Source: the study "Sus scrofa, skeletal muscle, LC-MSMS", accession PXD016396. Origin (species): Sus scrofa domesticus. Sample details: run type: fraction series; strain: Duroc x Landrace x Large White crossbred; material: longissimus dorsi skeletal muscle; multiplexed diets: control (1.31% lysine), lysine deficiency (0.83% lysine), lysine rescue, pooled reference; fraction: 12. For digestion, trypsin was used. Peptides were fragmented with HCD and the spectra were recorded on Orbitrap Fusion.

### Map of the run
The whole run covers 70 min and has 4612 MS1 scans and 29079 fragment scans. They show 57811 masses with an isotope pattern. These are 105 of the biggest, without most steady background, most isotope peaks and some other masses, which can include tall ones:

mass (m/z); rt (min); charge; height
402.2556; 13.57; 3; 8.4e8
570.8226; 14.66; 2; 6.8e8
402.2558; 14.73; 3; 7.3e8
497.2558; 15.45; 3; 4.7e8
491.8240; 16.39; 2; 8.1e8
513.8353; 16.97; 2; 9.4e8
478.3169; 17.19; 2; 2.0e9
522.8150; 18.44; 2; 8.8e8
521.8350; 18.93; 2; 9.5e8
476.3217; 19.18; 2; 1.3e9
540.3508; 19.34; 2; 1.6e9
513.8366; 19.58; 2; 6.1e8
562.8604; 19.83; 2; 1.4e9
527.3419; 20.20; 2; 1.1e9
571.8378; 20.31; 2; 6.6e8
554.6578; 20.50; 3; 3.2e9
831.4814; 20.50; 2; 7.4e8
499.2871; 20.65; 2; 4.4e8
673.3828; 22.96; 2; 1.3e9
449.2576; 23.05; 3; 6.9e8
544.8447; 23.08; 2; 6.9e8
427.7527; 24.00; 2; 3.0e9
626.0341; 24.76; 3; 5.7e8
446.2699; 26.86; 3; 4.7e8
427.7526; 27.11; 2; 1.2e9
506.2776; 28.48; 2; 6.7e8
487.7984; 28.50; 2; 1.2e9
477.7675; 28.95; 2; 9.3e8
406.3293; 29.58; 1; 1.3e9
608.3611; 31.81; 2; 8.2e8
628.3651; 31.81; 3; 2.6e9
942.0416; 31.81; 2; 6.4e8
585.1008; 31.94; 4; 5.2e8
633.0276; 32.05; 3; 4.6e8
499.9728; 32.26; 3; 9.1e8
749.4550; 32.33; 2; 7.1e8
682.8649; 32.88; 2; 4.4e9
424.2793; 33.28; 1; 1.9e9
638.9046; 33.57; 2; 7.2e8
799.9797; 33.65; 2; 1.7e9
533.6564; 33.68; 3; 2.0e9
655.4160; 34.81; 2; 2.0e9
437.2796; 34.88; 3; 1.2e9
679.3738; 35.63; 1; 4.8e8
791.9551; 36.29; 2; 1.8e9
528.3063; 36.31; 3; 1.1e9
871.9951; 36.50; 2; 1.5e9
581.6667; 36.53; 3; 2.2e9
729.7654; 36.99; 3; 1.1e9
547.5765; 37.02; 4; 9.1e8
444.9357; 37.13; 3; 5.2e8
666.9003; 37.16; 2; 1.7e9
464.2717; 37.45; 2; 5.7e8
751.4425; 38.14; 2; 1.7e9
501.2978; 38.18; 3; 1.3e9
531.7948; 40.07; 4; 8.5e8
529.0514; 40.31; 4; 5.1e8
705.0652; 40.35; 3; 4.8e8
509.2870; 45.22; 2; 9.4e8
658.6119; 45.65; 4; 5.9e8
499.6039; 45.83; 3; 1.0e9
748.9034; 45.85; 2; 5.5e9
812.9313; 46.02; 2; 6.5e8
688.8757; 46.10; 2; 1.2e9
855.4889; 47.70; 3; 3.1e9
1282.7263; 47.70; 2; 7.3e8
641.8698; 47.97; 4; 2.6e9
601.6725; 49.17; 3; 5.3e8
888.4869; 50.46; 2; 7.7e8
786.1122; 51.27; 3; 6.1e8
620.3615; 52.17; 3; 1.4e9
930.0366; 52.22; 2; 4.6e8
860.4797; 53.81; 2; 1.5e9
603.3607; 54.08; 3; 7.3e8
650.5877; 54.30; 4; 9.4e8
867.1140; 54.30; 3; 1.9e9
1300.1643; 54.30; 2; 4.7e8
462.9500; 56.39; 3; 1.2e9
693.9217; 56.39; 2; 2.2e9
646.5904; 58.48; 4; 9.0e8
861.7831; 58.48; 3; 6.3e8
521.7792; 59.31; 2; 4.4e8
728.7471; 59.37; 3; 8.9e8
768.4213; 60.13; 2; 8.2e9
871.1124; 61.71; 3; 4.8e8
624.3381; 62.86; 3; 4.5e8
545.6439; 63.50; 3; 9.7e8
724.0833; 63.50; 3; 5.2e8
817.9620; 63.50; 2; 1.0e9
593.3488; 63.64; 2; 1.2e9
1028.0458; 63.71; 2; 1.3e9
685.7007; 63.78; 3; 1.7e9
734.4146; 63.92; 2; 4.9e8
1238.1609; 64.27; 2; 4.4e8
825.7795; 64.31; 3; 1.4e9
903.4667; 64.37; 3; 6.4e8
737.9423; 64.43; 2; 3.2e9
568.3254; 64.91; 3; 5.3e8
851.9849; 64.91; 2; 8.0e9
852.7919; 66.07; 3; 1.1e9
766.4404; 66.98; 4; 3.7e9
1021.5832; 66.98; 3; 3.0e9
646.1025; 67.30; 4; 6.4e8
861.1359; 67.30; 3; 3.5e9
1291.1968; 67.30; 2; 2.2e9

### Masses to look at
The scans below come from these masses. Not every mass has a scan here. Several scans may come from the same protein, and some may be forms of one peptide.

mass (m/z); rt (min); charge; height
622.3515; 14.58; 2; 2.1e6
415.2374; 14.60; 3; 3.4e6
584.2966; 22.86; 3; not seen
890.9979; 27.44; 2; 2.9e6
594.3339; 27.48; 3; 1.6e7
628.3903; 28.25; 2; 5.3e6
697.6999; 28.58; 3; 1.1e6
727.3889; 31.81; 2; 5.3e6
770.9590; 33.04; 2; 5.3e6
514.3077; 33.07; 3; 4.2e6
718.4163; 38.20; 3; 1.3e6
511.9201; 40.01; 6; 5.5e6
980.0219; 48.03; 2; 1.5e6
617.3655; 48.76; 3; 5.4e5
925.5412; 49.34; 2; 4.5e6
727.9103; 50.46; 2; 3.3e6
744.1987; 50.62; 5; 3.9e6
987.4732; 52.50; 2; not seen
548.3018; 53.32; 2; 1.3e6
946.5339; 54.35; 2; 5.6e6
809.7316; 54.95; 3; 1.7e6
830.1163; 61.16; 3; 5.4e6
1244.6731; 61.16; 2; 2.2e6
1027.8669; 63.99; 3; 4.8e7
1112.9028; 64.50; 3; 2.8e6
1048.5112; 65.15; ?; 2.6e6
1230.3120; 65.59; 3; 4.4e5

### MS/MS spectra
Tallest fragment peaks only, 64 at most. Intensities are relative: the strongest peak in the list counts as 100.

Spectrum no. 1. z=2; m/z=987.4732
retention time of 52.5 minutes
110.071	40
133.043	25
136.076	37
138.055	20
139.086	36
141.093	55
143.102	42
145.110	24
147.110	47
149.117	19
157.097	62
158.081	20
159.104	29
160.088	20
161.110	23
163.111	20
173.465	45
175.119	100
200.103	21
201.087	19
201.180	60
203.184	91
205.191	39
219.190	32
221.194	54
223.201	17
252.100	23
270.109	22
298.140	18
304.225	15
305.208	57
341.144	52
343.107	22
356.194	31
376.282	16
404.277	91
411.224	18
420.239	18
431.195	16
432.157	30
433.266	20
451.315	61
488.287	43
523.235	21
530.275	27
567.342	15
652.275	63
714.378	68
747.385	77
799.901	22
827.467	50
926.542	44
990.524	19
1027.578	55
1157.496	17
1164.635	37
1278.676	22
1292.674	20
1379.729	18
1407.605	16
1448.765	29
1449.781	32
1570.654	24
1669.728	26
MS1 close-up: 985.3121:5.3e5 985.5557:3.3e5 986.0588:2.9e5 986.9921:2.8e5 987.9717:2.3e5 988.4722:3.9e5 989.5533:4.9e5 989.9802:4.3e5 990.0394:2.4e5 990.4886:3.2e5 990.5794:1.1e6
Peak identities: 175.12 -> y1; 404.28 -> b1; 652.28 -> y5; 136.08 -> Y immonium; 133.04 -> C(cam) immonium; 1570.65 -> y12; 523.24 -> y4; 1157.50 -> y9; 1407.61 -> y11; 376.28 -> a1; 567.34 -> b2
Peptide call: (+304.21)-VYSYYNLDESC(+57.02)TR, good, 90%

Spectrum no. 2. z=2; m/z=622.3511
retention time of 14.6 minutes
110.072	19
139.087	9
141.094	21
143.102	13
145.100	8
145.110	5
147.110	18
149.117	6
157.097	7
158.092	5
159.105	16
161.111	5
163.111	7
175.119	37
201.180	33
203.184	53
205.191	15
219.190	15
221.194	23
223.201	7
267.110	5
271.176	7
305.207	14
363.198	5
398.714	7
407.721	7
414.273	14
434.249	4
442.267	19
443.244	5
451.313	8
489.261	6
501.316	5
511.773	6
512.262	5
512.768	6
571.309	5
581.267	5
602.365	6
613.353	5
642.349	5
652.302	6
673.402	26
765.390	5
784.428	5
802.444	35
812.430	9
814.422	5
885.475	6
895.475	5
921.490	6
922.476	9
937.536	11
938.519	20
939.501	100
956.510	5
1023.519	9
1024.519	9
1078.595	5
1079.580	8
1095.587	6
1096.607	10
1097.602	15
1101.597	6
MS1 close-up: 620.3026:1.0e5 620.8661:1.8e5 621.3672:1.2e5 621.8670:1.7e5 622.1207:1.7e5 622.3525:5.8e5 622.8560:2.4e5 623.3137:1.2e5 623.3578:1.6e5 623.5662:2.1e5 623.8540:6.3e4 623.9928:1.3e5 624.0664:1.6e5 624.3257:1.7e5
Peak identities: 175.12 -> y1; 802.44 -> y8; 442.27 -> b1; 110.07 -> H immonium; 414.27 -> a1; 407.72 -> b5^2; 398.71 -> b5-H2O^2; 271.18 -> y2-NH3; 602.37 -> y6; 885.48 -> b6; 784.43 -> y8-H2O; 443.24 -> b6^2; 956.51 -> b7; 158.09 -> y1-NH3; 814.42 -> b5; 501.32 -> y5; 613.35 -> precursor-H2O^2; 363.20 -> b4-H2O^2; 642.35 -> b3
Peptide call: (+304.21)-HAETAAALR, firm, 98%

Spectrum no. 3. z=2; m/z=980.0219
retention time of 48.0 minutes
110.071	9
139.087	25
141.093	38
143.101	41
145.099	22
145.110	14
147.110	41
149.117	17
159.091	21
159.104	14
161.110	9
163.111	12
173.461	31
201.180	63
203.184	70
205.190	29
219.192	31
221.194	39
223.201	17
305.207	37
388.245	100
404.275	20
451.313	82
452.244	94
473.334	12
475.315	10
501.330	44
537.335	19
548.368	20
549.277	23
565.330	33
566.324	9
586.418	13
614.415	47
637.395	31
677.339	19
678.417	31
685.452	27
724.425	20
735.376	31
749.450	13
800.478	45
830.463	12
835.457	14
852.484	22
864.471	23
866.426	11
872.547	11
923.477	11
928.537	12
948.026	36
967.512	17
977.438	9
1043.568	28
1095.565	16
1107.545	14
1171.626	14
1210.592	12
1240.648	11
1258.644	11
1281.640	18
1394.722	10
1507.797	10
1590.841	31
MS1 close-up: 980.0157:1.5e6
Peak identities: 452.24 -> b1; 451.31 -> y1; 614.42 -> b3-CH4SO; 800.48 -> b5-CH4SO; 501.33 -> b2-CH4SO; 948.03 -> precursor-CH4SO^2; 565.33 -> b2; 637.40 -> y2; 678.42 -> b3; 1043.57 -> b7-CH4SO; 685.45 -> b4-CH4SO; 864.47 -> b5; 852.48 -> y4; 159.09 -> W immonium; 724.43 -> y3; 537.34 -> a2; 1281.64 -> y8; 967.51 -> y5; 1095.57 -> y6; 1171.63 -> b8-CH4SO; 835.46 -> y4-NH3; 1107.55 -> b7; 749.45 -> b4; 1210.59 -> y7; 928.54 -> b6-CH4SO; 1258.64 -> b9-CH4SO; 1507.80 -> y10; 1394.72 -> y9
Peptide call: (+304.21)-M(+15.99)LLADQDQSWK(+304.21), firm, 99%

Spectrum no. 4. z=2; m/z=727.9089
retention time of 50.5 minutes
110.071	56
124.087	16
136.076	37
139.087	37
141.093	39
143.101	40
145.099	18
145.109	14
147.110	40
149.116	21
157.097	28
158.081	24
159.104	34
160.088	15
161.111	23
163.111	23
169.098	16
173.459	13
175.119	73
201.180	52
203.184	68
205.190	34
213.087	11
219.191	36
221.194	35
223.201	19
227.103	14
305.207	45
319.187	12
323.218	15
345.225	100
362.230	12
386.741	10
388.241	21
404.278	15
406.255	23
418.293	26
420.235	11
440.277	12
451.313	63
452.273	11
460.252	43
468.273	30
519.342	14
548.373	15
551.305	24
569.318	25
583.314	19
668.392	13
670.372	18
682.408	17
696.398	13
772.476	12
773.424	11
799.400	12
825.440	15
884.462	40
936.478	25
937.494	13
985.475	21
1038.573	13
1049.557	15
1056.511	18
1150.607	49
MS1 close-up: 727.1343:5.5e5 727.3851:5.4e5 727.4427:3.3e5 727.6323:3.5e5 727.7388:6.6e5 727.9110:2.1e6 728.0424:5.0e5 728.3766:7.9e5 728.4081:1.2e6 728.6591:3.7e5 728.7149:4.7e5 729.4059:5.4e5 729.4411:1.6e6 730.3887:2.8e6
Peak identities: 345.23 -> y3; 175.12 -> y1; 460.25 -> y4; 136.08 -> Y immonium; 936.48 -> y8; 406.26 -> b1; 682.41 -> b3; 1049.56 -> y9; 519.34 -> b2; 773.42 -> y7
Peptide call: (+304.21)-TIYVVDN(+0.98)GLR, firm, 99%

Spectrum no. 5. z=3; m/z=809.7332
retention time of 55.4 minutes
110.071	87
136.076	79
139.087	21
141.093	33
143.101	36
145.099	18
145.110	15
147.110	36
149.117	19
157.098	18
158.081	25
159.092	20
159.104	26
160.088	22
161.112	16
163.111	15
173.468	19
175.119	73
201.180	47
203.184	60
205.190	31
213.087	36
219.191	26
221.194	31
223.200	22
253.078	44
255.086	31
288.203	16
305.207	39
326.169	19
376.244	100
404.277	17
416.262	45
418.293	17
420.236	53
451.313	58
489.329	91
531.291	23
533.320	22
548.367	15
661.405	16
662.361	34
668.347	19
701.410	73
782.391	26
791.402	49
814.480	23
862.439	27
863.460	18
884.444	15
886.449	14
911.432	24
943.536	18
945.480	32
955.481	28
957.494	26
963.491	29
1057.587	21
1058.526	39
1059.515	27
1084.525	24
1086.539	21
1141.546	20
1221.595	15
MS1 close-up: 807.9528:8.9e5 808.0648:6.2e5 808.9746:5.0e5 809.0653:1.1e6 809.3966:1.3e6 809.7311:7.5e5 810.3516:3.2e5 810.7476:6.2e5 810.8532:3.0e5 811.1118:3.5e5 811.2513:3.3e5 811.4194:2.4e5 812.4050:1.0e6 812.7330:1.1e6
Peak identities: 376.24 -> b1; 489.33 -> b2; 110.07 -> H immonium; 136.08 -> Y immonium; 175.12 -> y1; 701.41 -> b4; 416.26 -> y3; 782.39 -> y6; 911.43 -> y7; 531.29 -> y4; 1057.59 -> b7; 668.35 -> y5; 326.17 -> y5-NH3^2; 943.54 -> b6; 288.20 -> y2
Peptide call: (+304.21)-ALPDIENYM(+15.99)FENHDQLR at M+2, firm, 99%

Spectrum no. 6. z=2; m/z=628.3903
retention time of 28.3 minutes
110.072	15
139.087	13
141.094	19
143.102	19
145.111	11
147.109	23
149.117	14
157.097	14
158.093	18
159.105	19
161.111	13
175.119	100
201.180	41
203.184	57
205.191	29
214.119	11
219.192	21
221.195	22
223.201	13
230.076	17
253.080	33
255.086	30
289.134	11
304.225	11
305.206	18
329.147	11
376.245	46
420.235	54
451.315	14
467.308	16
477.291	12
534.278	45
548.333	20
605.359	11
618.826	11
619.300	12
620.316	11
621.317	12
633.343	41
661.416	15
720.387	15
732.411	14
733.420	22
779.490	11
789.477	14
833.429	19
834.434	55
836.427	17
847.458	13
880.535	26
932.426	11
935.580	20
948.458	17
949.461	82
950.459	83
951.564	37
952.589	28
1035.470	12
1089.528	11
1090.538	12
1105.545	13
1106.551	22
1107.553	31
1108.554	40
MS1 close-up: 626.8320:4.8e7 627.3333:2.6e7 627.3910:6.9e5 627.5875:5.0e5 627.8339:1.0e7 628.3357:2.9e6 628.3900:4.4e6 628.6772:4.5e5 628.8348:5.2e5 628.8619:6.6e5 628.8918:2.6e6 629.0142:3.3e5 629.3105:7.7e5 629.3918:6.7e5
Peak identities: 175.12 -> y1; 376.25 -> b1; 880.54 -> y8; 548.33 -> b3; 158.09 -> y1-NH3; 661.42 -> b4; 110.07 -> H immonium; 477.29 -> b2; 779.49 -> y7
Peptide call: (+304.21)-ATAILHAVR, tentative, 55%; alternatively something unlisted, tentative, 45%

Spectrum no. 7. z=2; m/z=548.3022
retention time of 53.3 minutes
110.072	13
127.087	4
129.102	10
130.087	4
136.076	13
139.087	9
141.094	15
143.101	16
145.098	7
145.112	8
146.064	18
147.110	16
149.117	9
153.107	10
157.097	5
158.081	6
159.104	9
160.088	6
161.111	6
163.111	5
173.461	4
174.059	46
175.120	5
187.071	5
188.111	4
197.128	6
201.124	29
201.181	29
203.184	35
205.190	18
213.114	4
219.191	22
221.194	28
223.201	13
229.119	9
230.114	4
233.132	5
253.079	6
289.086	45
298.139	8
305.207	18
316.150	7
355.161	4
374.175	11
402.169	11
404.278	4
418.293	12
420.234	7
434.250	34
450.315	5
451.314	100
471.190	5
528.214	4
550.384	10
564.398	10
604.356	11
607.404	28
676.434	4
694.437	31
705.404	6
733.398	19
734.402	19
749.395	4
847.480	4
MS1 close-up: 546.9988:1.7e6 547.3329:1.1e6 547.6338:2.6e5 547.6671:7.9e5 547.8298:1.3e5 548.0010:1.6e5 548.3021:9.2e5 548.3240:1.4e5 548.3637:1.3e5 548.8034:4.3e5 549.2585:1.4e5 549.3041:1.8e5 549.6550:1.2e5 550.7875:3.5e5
Peak identities: 451.31 -> y1; 174.06 -> b1; 289.09 -> b2; 694.44 -> y4; 607.40 -> y3; 146.06 -> a1; 402.17 -> b3; 374.18 -> a3; 550.38 -> y2; 298.14 -> internal DLS-H2O; 316.15 -> internal DLS; 471.19 -> b4-H2O; 528.21 -> b5-H2O; 676.43 -> y4-H2O
Peptide call: (+42.01)-MDLSGVK(+304.21), firm, 99%

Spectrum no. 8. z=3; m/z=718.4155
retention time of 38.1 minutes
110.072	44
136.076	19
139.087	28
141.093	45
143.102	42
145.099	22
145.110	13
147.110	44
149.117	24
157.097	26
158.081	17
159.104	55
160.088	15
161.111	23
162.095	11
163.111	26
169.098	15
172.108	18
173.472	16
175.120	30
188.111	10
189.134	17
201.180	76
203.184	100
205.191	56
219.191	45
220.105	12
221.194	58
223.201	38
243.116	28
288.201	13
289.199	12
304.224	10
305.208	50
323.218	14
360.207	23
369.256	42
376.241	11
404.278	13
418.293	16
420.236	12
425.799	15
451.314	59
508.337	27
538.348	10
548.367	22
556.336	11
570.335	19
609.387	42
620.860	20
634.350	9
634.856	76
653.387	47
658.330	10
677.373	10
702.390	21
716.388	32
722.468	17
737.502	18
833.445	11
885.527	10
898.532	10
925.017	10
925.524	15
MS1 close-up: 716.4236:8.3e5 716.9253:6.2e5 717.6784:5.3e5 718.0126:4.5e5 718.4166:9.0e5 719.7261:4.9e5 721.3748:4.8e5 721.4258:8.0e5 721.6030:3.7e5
Peak identities: 634.86 -> b5^2; 451.31 -> y1; 305.21 -> intact tag; 369.26 -> b1^2; 609.39 -> y3; 716.39 -> b6^2; 508.34 -> y2; 136.08 -> Y immonium; 570.34 -> b4^2; 737.50 -> b1; 722.47 -> y4; 425.80 -> b2^2; 885.53 -> y5
Peptide call: (+304.21)-K(+304.21)IC(+57.02)EEYITGK(+304.21), firm, 99%

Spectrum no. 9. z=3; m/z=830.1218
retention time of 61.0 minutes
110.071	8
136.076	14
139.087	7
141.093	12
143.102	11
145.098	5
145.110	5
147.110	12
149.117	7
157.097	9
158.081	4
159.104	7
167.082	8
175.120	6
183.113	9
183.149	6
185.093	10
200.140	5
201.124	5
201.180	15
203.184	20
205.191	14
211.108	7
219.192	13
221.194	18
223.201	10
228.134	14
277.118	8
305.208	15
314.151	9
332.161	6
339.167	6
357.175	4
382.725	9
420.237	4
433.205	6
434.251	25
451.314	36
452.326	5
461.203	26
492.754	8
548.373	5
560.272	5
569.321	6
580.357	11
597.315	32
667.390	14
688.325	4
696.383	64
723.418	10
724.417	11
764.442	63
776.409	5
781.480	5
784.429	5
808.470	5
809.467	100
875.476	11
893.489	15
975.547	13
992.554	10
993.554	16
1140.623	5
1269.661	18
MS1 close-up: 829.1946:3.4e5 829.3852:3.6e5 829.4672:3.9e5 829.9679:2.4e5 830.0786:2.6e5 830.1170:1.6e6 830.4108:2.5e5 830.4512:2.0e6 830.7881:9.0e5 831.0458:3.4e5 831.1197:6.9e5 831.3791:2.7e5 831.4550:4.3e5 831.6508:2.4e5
Peak identities: 809.47 -> b4; 696.38 -> b3; 764.44 -> y4; 451.31 -> y1; 597.32 -> b2; 461.20 -> internal PSFE; 434.25 -> b1; 1269.66 -> b8; 993.55 -> b6; 893.49 -> y5; 667.39 -> y3; 228.13 -> internal VQ; 136.08 -> Y immonium; 975.55 -> b6-H2O; 580.36 -> y2; 875.48 -> y5-H2O; 185.09 -> internal PS; 992.55 -> y6; 314.15 -> internal PSF-H2O; 382.73 -> y4^2; 157.10 -> internal PS-CO; 167.08 -> internal PS-H2O; 277.12 -> internal FE; 332.16 -> internal PSF; 339.17 -> internal EVQ-H2O; 569.32 -> a2; 1140.62 -> b7; 560.27 -> internal PSFEV; 200.14 -> internal VQ-CO; 357.18 -> internal EVQ; 688.33 -> internal PSFEVQ
Peptide call: (+304.21)-EYVLPSFEVQVEPSEK(+304.21), firm, 99%

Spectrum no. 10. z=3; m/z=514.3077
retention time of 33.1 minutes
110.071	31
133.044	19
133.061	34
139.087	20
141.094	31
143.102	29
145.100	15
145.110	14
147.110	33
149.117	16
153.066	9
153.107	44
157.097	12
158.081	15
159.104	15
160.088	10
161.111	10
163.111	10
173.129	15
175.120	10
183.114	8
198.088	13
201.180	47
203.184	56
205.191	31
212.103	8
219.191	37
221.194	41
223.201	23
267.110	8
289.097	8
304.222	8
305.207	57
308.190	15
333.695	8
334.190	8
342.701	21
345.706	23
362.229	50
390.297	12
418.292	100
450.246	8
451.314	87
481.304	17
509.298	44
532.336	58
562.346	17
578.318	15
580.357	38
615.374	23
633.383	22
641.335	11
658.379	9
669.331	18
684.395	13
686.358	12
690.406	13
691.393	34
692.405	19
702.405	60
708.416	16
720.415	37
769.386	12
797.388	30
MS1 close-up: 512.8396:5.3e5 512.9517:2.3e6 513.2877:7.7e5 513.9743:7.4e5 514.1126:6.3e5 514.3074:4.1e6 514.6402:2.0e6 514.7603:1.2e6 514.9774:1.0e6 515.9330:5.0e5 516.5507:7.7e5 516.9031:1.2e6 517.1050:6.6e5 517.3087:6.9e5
Peak identities: 418.29 -> b1; 451.31 -> y1; 702.41 -> b4-H2O; 532.34 -> b2; 580.36 -> y2; 720.42 -> b4; 691.39 -> y3-NH3; 345.71 -> y3-H2O^2; 615.37 -> b3-H2O; 633.38 -> b3; 562.35 -> y2-H2O; 708.42 -> y3; 690.41 -> y3-H2O; 390.30 -> a1
Peptide call: (+304.21)-LNTSIQEK(+304.21), firm, 99%

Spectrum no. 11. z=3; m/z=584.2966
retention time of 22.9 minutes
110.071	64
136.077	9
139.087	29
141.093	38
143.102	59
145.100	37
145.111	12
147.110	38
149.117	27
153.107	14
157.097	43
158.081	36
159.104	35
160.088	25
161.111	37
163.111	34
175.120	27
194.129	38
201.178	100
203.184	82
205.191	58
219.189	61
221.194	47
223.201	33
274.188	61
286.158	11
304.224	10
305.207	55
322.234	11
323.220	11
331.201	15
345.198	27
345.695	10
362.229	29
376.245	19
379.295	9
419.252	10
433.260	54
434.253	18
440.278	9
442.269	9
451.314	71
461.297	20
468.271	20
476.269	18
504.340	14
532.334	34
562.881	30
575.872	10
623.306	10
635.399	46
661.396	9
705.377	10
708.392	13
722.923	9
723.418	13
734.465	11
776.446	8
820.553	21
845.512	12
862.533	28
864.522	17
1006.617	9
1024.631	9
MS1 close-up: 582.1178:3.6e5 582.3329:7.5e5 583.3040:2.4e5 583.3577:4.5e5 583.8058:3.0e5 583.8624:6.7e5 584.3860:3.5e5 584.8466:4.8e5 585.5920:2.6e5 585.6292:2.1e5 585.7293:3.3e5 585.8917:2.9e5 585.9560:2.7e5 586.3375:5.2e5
Peak identities: 110.07 -> H immonium; 274.19 -> y2; 305.21 -> intact tag; 362.23 -> b1; 175.12 -> y1; 476.27 -> b2; 623.31 -> y5; 705.38 -> b4
Peptide call: (+304.21)-GNTQATNHSFDVR, good, 90%

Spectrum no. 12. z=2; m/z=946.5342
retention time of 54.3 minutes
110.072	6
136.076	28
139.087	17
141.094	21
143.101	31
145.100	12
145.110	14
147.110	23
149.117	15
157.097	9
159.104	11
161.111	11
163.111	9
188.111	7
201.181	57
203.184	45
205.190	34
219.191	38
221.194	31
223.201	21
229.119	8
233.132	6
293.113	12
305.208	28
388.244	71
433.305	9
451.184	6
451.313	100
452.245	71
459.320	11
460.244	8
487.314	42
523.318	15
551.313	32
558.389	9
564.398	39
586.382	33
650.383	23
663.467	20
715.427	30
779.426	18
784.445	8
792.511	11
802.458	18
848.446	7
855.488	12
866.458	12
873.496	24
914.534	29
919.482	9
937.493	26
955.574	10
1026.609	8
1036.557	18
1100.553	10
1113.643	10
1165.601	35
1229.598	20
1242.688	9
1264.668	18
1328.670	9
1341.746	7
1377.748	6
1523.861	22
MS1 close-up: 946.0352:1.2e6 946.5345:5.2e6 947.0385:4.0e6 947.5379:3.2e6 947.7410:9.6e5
Peak identities: 451.31 -> y1; 452.25 -> b1; 487.31 -> b2-CH4SO; 564.40 -> y2; 1165.60 -> b8-CH4SO; 586.38 -> b3-CH4SO; 551.31 -> b2; 715.43 -> b4-CH4SO; 914.53 -> precursor-CH4SO^2; 136.08 -> Y immonium; 937.49 -> b6; 873.50 -> b6-CH4SO; 650.38 -> b3; 1229.60 -> b8; 663.47 -> y3; 1036.56 -> b7-CH4SO; 802.46 -> b5-CH4SO; 1264.67 -> b9-CH4SO; 779.43 -> b4; 523.32 -> a2; 866.46 -> b5; 792.51 -> y4; 1113.64 -> y7; 1100.55 -> b7; 955.57 -> y5; 1328.67 -> b9; 433.31 -> y1-H2O; 1242.69 -> y8; 919.48 -> b6-H2O; 1026.61 -> y6; 1341.75 -> y9; 848.45 -> b5-H2O; 1377.75 -> b10-CH4SO; 451.18 -> internal ESAY
Peptide call: (+304.21)-M(+15.99)VVESAYEVIK(+304.21), firm, 99%

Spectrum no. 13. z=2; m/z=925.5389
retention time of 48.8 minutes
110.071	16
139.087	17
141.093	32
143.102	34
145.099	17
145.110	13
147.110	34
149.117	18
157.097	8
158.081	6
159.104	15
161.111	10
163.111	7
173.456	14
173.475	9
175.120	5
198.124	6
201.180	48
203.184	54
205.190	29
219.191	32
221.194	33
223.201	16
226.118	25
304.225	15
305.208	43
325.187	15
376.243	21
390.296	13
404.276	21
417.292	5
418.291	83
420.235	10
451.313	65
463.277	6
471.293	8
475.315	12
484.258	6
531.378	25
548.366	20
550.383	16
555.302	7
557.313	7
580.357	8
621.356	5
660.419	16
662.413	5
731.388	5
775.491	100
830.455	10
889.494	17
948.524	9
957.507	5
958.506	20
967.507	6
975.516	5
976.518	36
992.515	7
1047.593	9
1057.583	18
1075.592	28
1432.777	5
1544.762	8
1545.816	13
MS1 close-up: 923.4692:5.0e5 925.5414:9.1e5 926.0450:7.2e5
Peak identities: 775.49 -> y4; 418.29 -> b1; 451.31 -> y1; 305.21 -> intact tag; 976.52 -> b6; 1075.59 -> b7; 531.38 -> b2; 958.51 -> b6-H2O; 1057.58 -> b7-H2O; 889.49 -> b5; 550.38 -> y2; 660.42 -> b3; 325.19 -> internal VPQ; 390.30 -> a1; 1047.59 -> a7; 948.52 -> a6; 1432.78 -> y10
Peptide call: (+304.21)-ILEDNSVPQVK(+304.21), firm, 99%

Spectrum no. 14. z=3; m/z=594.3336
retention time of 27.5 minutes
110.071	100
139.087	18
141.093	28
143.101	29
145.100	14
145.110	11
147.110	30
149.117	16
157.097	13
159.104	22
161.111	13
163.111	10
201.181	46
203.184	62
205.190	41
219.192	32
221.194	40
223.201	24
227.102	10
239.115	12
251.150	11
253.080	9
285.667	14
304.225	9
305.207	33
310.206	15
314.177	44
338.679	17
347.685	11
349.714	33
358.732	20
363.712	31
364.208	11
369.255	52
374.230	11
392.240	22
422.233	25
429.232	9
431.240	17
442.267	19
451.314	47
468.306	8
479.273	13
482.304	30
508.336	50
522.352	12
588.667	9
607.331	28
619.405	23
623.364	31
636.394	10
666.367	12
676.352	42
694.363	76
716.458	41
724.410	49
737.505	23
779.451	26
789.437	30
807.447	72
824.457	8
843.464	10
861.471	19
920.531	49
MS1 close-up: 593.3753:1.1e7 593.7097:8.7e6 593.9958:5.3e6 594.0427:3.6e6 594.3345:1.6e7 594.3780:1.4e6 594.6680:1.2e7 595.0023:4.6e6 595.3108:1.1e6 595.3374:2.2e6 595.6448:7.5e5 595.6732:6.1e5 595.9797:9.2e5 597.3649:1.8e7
Peak identities: 110.07 -> H immonium; 694.36 -> b4; 807.45 -> b5; 508.34 -> y2; 920.53 -> b6; 724.41 -> y4; 451.31 -> y1; 676.35 -> b4-H2O; 623.36 -> y3; 789.44 -> b5-H2O; 607.33 -> b3; 779.45 -> a5; 422.23 -> y5-H2O^2; 392.24 -> b1; 861.47 -> y5; 431.24 -> y5^2; 479.27 -> b2; 666.37 -> a4; 239.12 -> internal HT; 251.15 -> internal LH; 843.46 -> y5-H2O
Peptide call: (+304.21)-SSQSLLHTDGK(+304.21), firm, 99%

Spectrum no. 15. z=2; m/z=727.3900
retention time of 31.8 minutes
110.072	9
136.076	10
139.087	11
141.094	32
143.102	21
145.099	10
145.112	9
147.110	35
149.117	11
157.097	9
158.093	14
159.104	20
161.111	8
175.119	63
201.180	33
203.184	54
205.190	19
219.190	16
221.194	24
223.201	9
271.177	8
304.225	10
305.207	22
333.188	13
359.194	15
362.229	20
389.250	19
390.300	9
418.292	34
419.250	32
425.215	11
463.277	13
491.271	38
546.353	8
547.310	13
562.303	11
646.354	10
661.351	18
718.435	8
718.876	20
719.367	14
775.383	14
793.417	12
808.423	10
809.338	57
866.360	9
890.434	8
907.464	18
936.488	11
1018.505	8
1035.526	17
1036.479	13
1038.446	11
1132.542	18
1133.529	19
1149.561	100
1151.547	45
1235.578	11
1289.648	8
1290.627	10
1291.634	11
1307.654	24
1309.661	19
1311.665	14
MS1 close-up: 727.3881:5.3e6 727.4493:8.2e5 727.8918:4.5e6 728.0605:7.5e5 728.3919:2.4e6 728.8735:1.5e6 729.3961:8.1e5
Peak identities: 1149.56 -> b7-NH3; 175.12 -> y1; 419.25 -> b1; 718.88 -> precursor-NH3^2; 389.25 -> y3; 907.46 -> y7; 661.35 -> b3; 1035.53 -> y8; 158.09 -> y1-NH3; 547.31 -> b2; 793.42 -> y6; 936.49 -> b5; 646.35 -> y5; 808.42 -> b4; 890.43 -> y7-NH3; 1018.51 -> y8-NH3; 271.18 -> y2-NH3
Peptide call: (+304.21)-NQNFQETLR, firm, 99%

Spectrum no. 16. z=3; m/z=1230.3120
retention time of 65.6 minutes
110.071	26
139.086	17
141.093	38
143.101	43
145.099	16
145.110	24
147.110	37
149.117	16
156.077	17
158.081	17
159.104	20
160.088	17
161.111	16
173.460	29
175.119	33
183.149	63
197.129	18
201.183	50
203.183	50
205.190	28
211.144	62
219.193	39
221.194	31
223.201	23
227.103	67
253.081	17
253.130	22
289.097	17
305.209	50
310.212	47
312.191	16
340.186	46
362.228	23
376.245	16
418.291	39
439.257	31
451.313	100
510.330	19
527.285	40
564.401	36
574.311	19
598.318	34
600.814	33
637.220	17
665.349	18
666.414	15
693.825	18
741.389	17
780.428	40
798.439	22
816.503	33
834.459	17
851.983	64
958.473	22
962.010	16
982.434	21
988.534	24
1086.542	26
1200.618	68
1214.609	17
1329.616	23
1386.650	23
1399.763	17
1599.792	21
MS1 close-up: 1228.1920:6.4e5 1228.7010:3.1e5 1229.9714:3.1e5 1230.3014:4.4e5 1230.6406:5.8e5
Peak identities: none made
Peptide call: no peptide assigned

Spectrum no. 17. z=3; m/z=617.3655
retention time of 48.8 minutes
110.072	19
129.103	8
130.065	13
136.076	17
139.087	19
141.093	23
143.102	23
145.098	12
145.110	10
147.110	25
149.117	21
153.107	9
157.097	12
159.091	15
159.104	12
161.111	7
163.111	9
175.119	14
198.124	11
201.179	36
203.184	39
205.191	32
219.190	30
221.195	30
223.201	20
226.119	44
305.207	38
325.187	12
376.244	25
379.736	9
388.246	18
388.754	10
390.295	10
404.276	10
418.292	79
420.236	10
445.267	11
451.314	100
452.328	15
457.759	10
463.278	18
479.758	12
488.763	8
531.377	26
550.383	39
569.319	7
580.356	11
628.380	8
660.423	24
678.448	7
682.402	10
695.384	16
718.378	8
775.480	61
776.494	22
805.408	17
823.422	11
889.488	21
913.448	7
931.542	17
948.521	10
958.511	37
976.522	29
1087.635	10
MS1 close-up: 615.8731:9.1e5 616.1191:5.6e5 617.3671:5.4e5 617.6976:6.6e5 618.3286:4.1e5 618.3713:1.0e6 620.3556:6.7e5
The same neutral mass as scan 13, at another charge and at about the same time. The peaks in common include that scan's b1, b2, b3, b5, b6, y1, y2 and y4.
Peak identities: 451.31 -> y1; 418.29 -> b1; 775.48 -> y4; 550.38 -> y2; 958.51 -> b6-H2O; 976.52 -> b6; 531.38 -> b2; 660.42 -> b3; 889.49 -> b5; 388.25 -> y4^2; 325.19 -> internal VPQ; 390.30 -> a1; 948.52 -> a6; 379.74 -> y4-NH3^2; 678.45 -> y3
Peptide call: (+304.21)-ILEDNSVPQVK(+304.21), firm, 99%

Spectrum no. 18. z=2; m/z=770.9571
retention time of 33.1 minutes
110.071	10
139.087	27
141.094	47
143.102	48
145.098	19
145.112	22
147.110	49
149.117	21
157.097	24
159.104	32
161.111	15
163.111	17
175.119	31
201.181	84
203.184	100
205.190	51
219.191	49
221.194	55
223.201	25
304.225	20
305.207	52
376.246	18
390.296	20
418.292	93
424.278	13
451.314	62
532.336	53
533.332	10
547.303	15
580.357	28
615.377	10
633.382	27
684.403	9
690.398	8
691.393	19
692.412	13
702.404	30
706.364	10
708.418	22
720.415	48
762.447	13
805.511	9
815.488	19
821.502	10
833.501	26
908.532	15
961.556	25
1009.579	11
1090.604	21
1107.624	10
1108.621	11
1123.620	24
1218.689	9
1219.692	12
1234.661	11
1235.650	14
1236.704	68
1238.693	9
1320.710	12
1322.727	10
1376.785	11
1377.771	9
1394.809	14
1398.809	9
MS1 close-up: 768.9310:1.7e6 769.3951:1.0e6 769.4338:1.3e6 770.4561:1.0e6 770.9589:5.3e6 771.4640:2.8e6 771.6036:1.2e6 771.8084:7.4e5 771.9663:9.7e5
Same neutral mass as scan 10, at another charge and at about the same time. Recurring here: that scan's b1, b2, b3, b4, y1, y2 and y3.
Peak identities: 418.29 -> b1; 451.31 -> y1; 532.34 -> b2; 720.42 -> b4; 702.40 -> b4-H2O; 580.36 -> y2; 633.38 -> b3; 833.50 -> b5; 961.56 -> b6; 1123.62 -> y7; 708.42 -> y3; 1090.60 -> b7; 390.30 -> a1; 691.39 -> y3-NH3; 815.49 -> b5-H2O; 908.53 -> y5; 762.45 -> precursor-NH3^2; 1009.58 -> y6; 821.50 -> y4; 615.38 -> b3-H2O; 690.40 -> y3-H2O
Peptide call: (+304.21)-LNTSIQEK(+304.21), firm, 99%

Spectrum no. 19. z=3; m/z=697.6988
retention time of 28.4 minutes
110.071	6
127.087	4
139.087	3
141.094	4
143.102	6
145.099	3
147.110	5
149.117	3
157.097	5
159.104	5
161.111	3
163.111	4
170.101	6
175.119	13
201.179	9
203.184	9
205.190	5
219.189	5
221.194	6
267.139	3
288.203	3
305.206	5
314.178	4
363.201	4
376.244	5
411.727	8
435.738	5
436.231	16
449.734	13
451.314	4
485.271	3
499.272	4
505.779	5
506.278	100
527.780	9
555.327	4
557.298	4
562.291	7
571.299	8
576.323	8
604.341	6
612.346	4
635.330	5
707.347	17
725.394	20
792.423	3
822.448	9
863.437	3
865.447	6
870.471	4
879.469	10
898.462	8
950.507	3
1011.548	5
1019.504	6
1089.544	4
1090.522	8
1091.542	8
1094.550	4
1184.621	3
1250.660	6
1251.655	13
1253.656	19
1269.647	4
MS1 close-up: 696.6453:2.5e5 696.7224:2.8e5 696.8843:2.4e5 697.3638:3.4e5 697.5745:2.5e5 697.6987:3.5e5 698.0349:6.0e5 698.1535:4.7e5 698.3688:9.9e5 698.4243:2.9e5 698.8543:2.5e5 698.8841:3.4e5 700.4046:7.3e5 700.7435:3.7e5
Peak identities: 725.39 -> b4; 175.12 -> y1; 1251.66 -> y11-H2O; 879.47 -> b6; 822.45 -> b5; 411.73 -> b5^2; 110.07 -> H immonium; 635.33 -> y11^2; 363.20 -> b4^2; 499.27 -> y4-NH3; 1269.65 -> y11; 485.27 -> y8^2
Peptide call: (+304.21)-EGHPPGGWREPAPFPR, speculative, 25%; alternatively something unlisted, fair, 75%

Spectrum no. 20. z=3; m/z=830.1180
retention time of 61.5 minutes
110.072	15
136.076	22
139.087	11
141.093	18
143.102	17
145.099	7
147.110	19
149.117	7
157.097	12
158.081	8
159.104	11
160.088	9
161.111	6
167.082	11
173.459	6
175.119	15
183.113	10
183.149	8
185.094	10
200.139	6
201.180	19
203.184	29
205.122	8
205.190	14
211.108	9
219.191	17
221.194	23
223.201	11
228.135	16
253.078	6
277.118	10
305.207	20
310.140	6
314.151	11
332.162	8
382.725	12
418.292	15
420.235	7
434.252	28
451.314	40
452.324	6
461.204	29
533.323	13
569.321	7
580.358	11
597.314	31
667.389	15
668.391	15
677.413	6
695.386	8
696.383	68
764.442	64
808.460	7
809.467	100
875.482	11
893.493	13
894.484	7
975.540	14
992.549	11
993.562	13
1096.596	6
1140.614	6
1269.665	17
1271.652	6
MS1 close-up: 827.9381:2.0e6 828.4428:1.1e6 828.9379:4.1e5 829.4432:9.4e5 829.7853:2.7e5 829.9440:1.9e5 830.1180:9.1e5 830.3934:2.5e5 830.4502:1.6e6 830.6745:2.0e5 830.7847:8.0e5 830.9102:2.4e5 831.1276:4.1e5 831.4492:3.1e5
Same precursor as scan 9 and at about the same time. Recurring here: that scan's b8, y1, y2, y3, y4, y4^2, y5 and y6.
Peak identities: 809.47 -> b4; 696.38 -> b3; 764.44 -> y4; 451.31 -> y1; 597.31 -> b2; 461.20 -> internal PSFE; 434.25 -> b1; 136.08 -> Y immonium; 1269.67 -> b8; 228.14 -> internal VQ; 668.39 -> a3; 667.39 -> y3; 975.54 -> b6-H2O; 993.56 -> b6; 893.49 -> y5; 382.73 -> y4^2; 875.48 -> y5-H2O; 992.55 -> y6; 314.15 -> internal PSF-H2O; 580.36 -> y2; 277.12 -> internal FE; 332.16 -> internal PSF; 569.32 -> a2; 200.14 -> internal VQ-CO; 1140.61 -> b7
Peptide call: (+304.21)-EYVLPSFEVQVEPSEK(+304.21), firm, 99%

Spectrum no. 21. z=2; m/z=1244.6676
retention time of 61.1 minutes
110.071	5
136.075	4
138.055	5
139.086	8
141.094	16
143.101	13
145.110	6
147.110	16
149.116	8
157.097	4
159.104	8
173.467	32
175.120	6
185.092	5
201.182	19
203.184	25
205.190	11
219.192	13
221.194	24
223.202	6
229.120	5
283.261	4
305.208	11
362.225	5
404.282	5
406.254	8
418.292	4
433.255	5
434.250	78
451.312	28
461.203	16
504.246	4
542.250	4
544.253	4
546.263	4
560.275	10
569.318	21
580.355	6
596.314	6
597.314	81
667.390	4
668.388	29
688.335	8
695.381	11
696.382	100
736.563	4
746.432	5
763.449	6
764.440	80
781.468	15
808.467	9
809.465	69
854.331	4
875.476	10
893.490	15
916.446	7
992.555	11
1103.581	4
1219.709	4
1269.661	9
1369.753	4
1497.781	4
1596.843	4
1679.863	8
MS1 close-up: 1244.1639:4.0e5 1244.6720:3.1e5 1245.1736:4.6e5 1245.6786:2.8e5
The same neutral mass as scan 20, at another charge and at about the same time. Shared peaks include scan 20's b4, b8, y1, y2, y3, y4, y5 and y6.
Peak identities: 696.38 -> b3; 597.31 -> b2; 764.44 -> y4; 434.25 -> b1; 809.47 -> b4; 668.39 -> a3; 451.31 -> y1; 569.32 -> a2; 461.20 -> internal PSFE; 781.47 -> a4; 893.49 -> y5; 305.21 -> intact tag; 992.56 -> y6; 875.48 -> y5-H2O; 1269.66 -> b8; 406.25 -> a1; 1679.86 -> y12; 580.36 -> y2; 746.43 -> y4-H2O; 185.09 -> internal PS; 504.25 -> internal FEVQ; 1103.58 -> y7-NH3; 157.10 -> internal PS-CO; 667.39 -> y3; 136.08 -> Y immonium
Peptide call: (+304.21)-EYVLPSFEVQVEPSEK(+304.21), firm, 99%

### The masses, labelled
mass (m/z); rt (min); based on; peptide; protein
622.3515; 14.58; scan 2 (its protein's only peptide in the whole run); (+304.21)-HAETAAALR; ZNF692 (rests on one peptide)
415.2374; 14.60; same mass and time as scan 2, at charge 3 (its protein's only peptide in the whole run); (+304.21)-HAETAAALR; ZNF692 (rests on one peptide)
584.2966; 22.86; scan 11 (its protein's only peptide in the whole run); (+304.21)-GNTQATNHSFDVR; ODR4 (rests on one peptide)
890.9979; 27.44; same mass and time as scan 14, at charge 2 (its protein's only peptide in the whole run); (+304.21)-SSQSLLHTDGK(+304.21); Ig-like domain-containing protein (A0A286ZUL8) (rests on one peptide)
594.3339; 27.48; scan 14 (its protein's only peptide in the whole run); (+304.21)-SSQSLLHTDGK(+304.21); Ig-like domain-containing protein (A0A286ZUL8) (rests on one peptide)
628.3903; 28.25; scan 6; (+304.21)-ATAILHAVR (uncertain); Unc-45 myosin chaperone B (A0A8D1GAF6), if the peptide is right
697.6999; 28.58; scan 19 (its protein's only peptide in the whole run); (+304.21)-EGHPPGGWREPAPFPR (only a guess); Immunoglobulin domain-containing protein (A0A8D1QNX2), if the peptide is right (rests on one peptide)
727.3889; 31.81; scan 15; (+304.21)-NQNFQETLR; Unc-45 myosin chaperone B (A0A8D1GAF6)
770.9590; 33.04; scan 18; (+304.21)-LNTSIQEK(+304.21); Unc-45 myosin chaperone B (A0A8D1GAF6)
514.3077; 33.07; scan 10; (+304.21)-LNTSIQEK(+304.21); Unc-45 myosin chaperone B (A0A8D1GAF6)
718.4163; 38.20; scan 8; (+304.21)-K(+304.21)IC(+57.02)EEYITGK(+304.21); Unc-45 myosin chaperone B (A0A8D1GAF6)
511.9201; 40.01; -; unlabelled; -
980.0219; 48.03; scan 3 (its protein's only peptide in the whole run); (+304.21)-M(+15.99)LLADQDQSWK(+304.21); GSTP1 (rests on one peptide)
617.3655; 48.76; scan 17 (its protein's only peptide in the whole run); (+304.21)-ILEDNSVPQVK(+304.21); PDHB (rests on one peptide)
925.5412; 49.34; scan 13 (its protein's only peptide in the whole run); (+304.21)-ILEDNSVPQVK(+304.21); PDHB (rests on one peptide)
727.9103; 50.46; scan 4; (+304.21)-TIYVVDN(+0.98)GLR; Unc-45 myosin chaperone B (A0A8D1GAF6)
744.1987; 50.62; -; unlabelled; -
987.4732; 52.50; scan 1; (+304.21)-VYSYYNLDESC(+57.02)TR; C3
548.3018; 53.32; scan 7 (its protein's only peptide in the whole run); (+42.01)-MDLSGVK(+304.21); RNPS1 (rests on one peptide)
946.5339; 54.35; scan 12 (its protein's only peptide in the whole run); (+304.21)-M(+15.99)VVESAYEVIK(+304.21); LDHB (rests on one peptide)
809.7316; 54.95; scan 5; (+304.21)-ALPDIENYM(+15.99)FENHDQLR at M+2; Unc-45 myosin chaperone B (A0A8D1GAF6)
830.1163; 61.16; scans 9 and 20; (+304.21)-EYVLPSFEVQVEPSEK(+304.21); C3
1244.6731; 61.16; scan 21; (+304.21)-EYVLPSFEVQVEPSEK(+304.21); C3
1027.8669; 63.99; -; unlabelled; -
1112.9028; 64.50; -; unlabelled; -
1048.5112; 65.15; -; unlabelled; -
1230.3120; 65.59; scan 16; unlabelled; -

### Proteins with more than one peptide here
- Scans 1, 9, 20 and 21: 2 peptides of Complement C3 (C3, P01025). These scans cover residues 225-240 and 1477-1489 of its 1661 residues.
- Scans 4, 5, 8, 10, 15 and 18: 5 peptides of Unc-45 myosin chaperone B (A0A8D1GAF6). These scans cover residues 110-118, 120-127, 320-329, 377-386 and 786-802 of its 955 residues. Scan 6 may belong here too.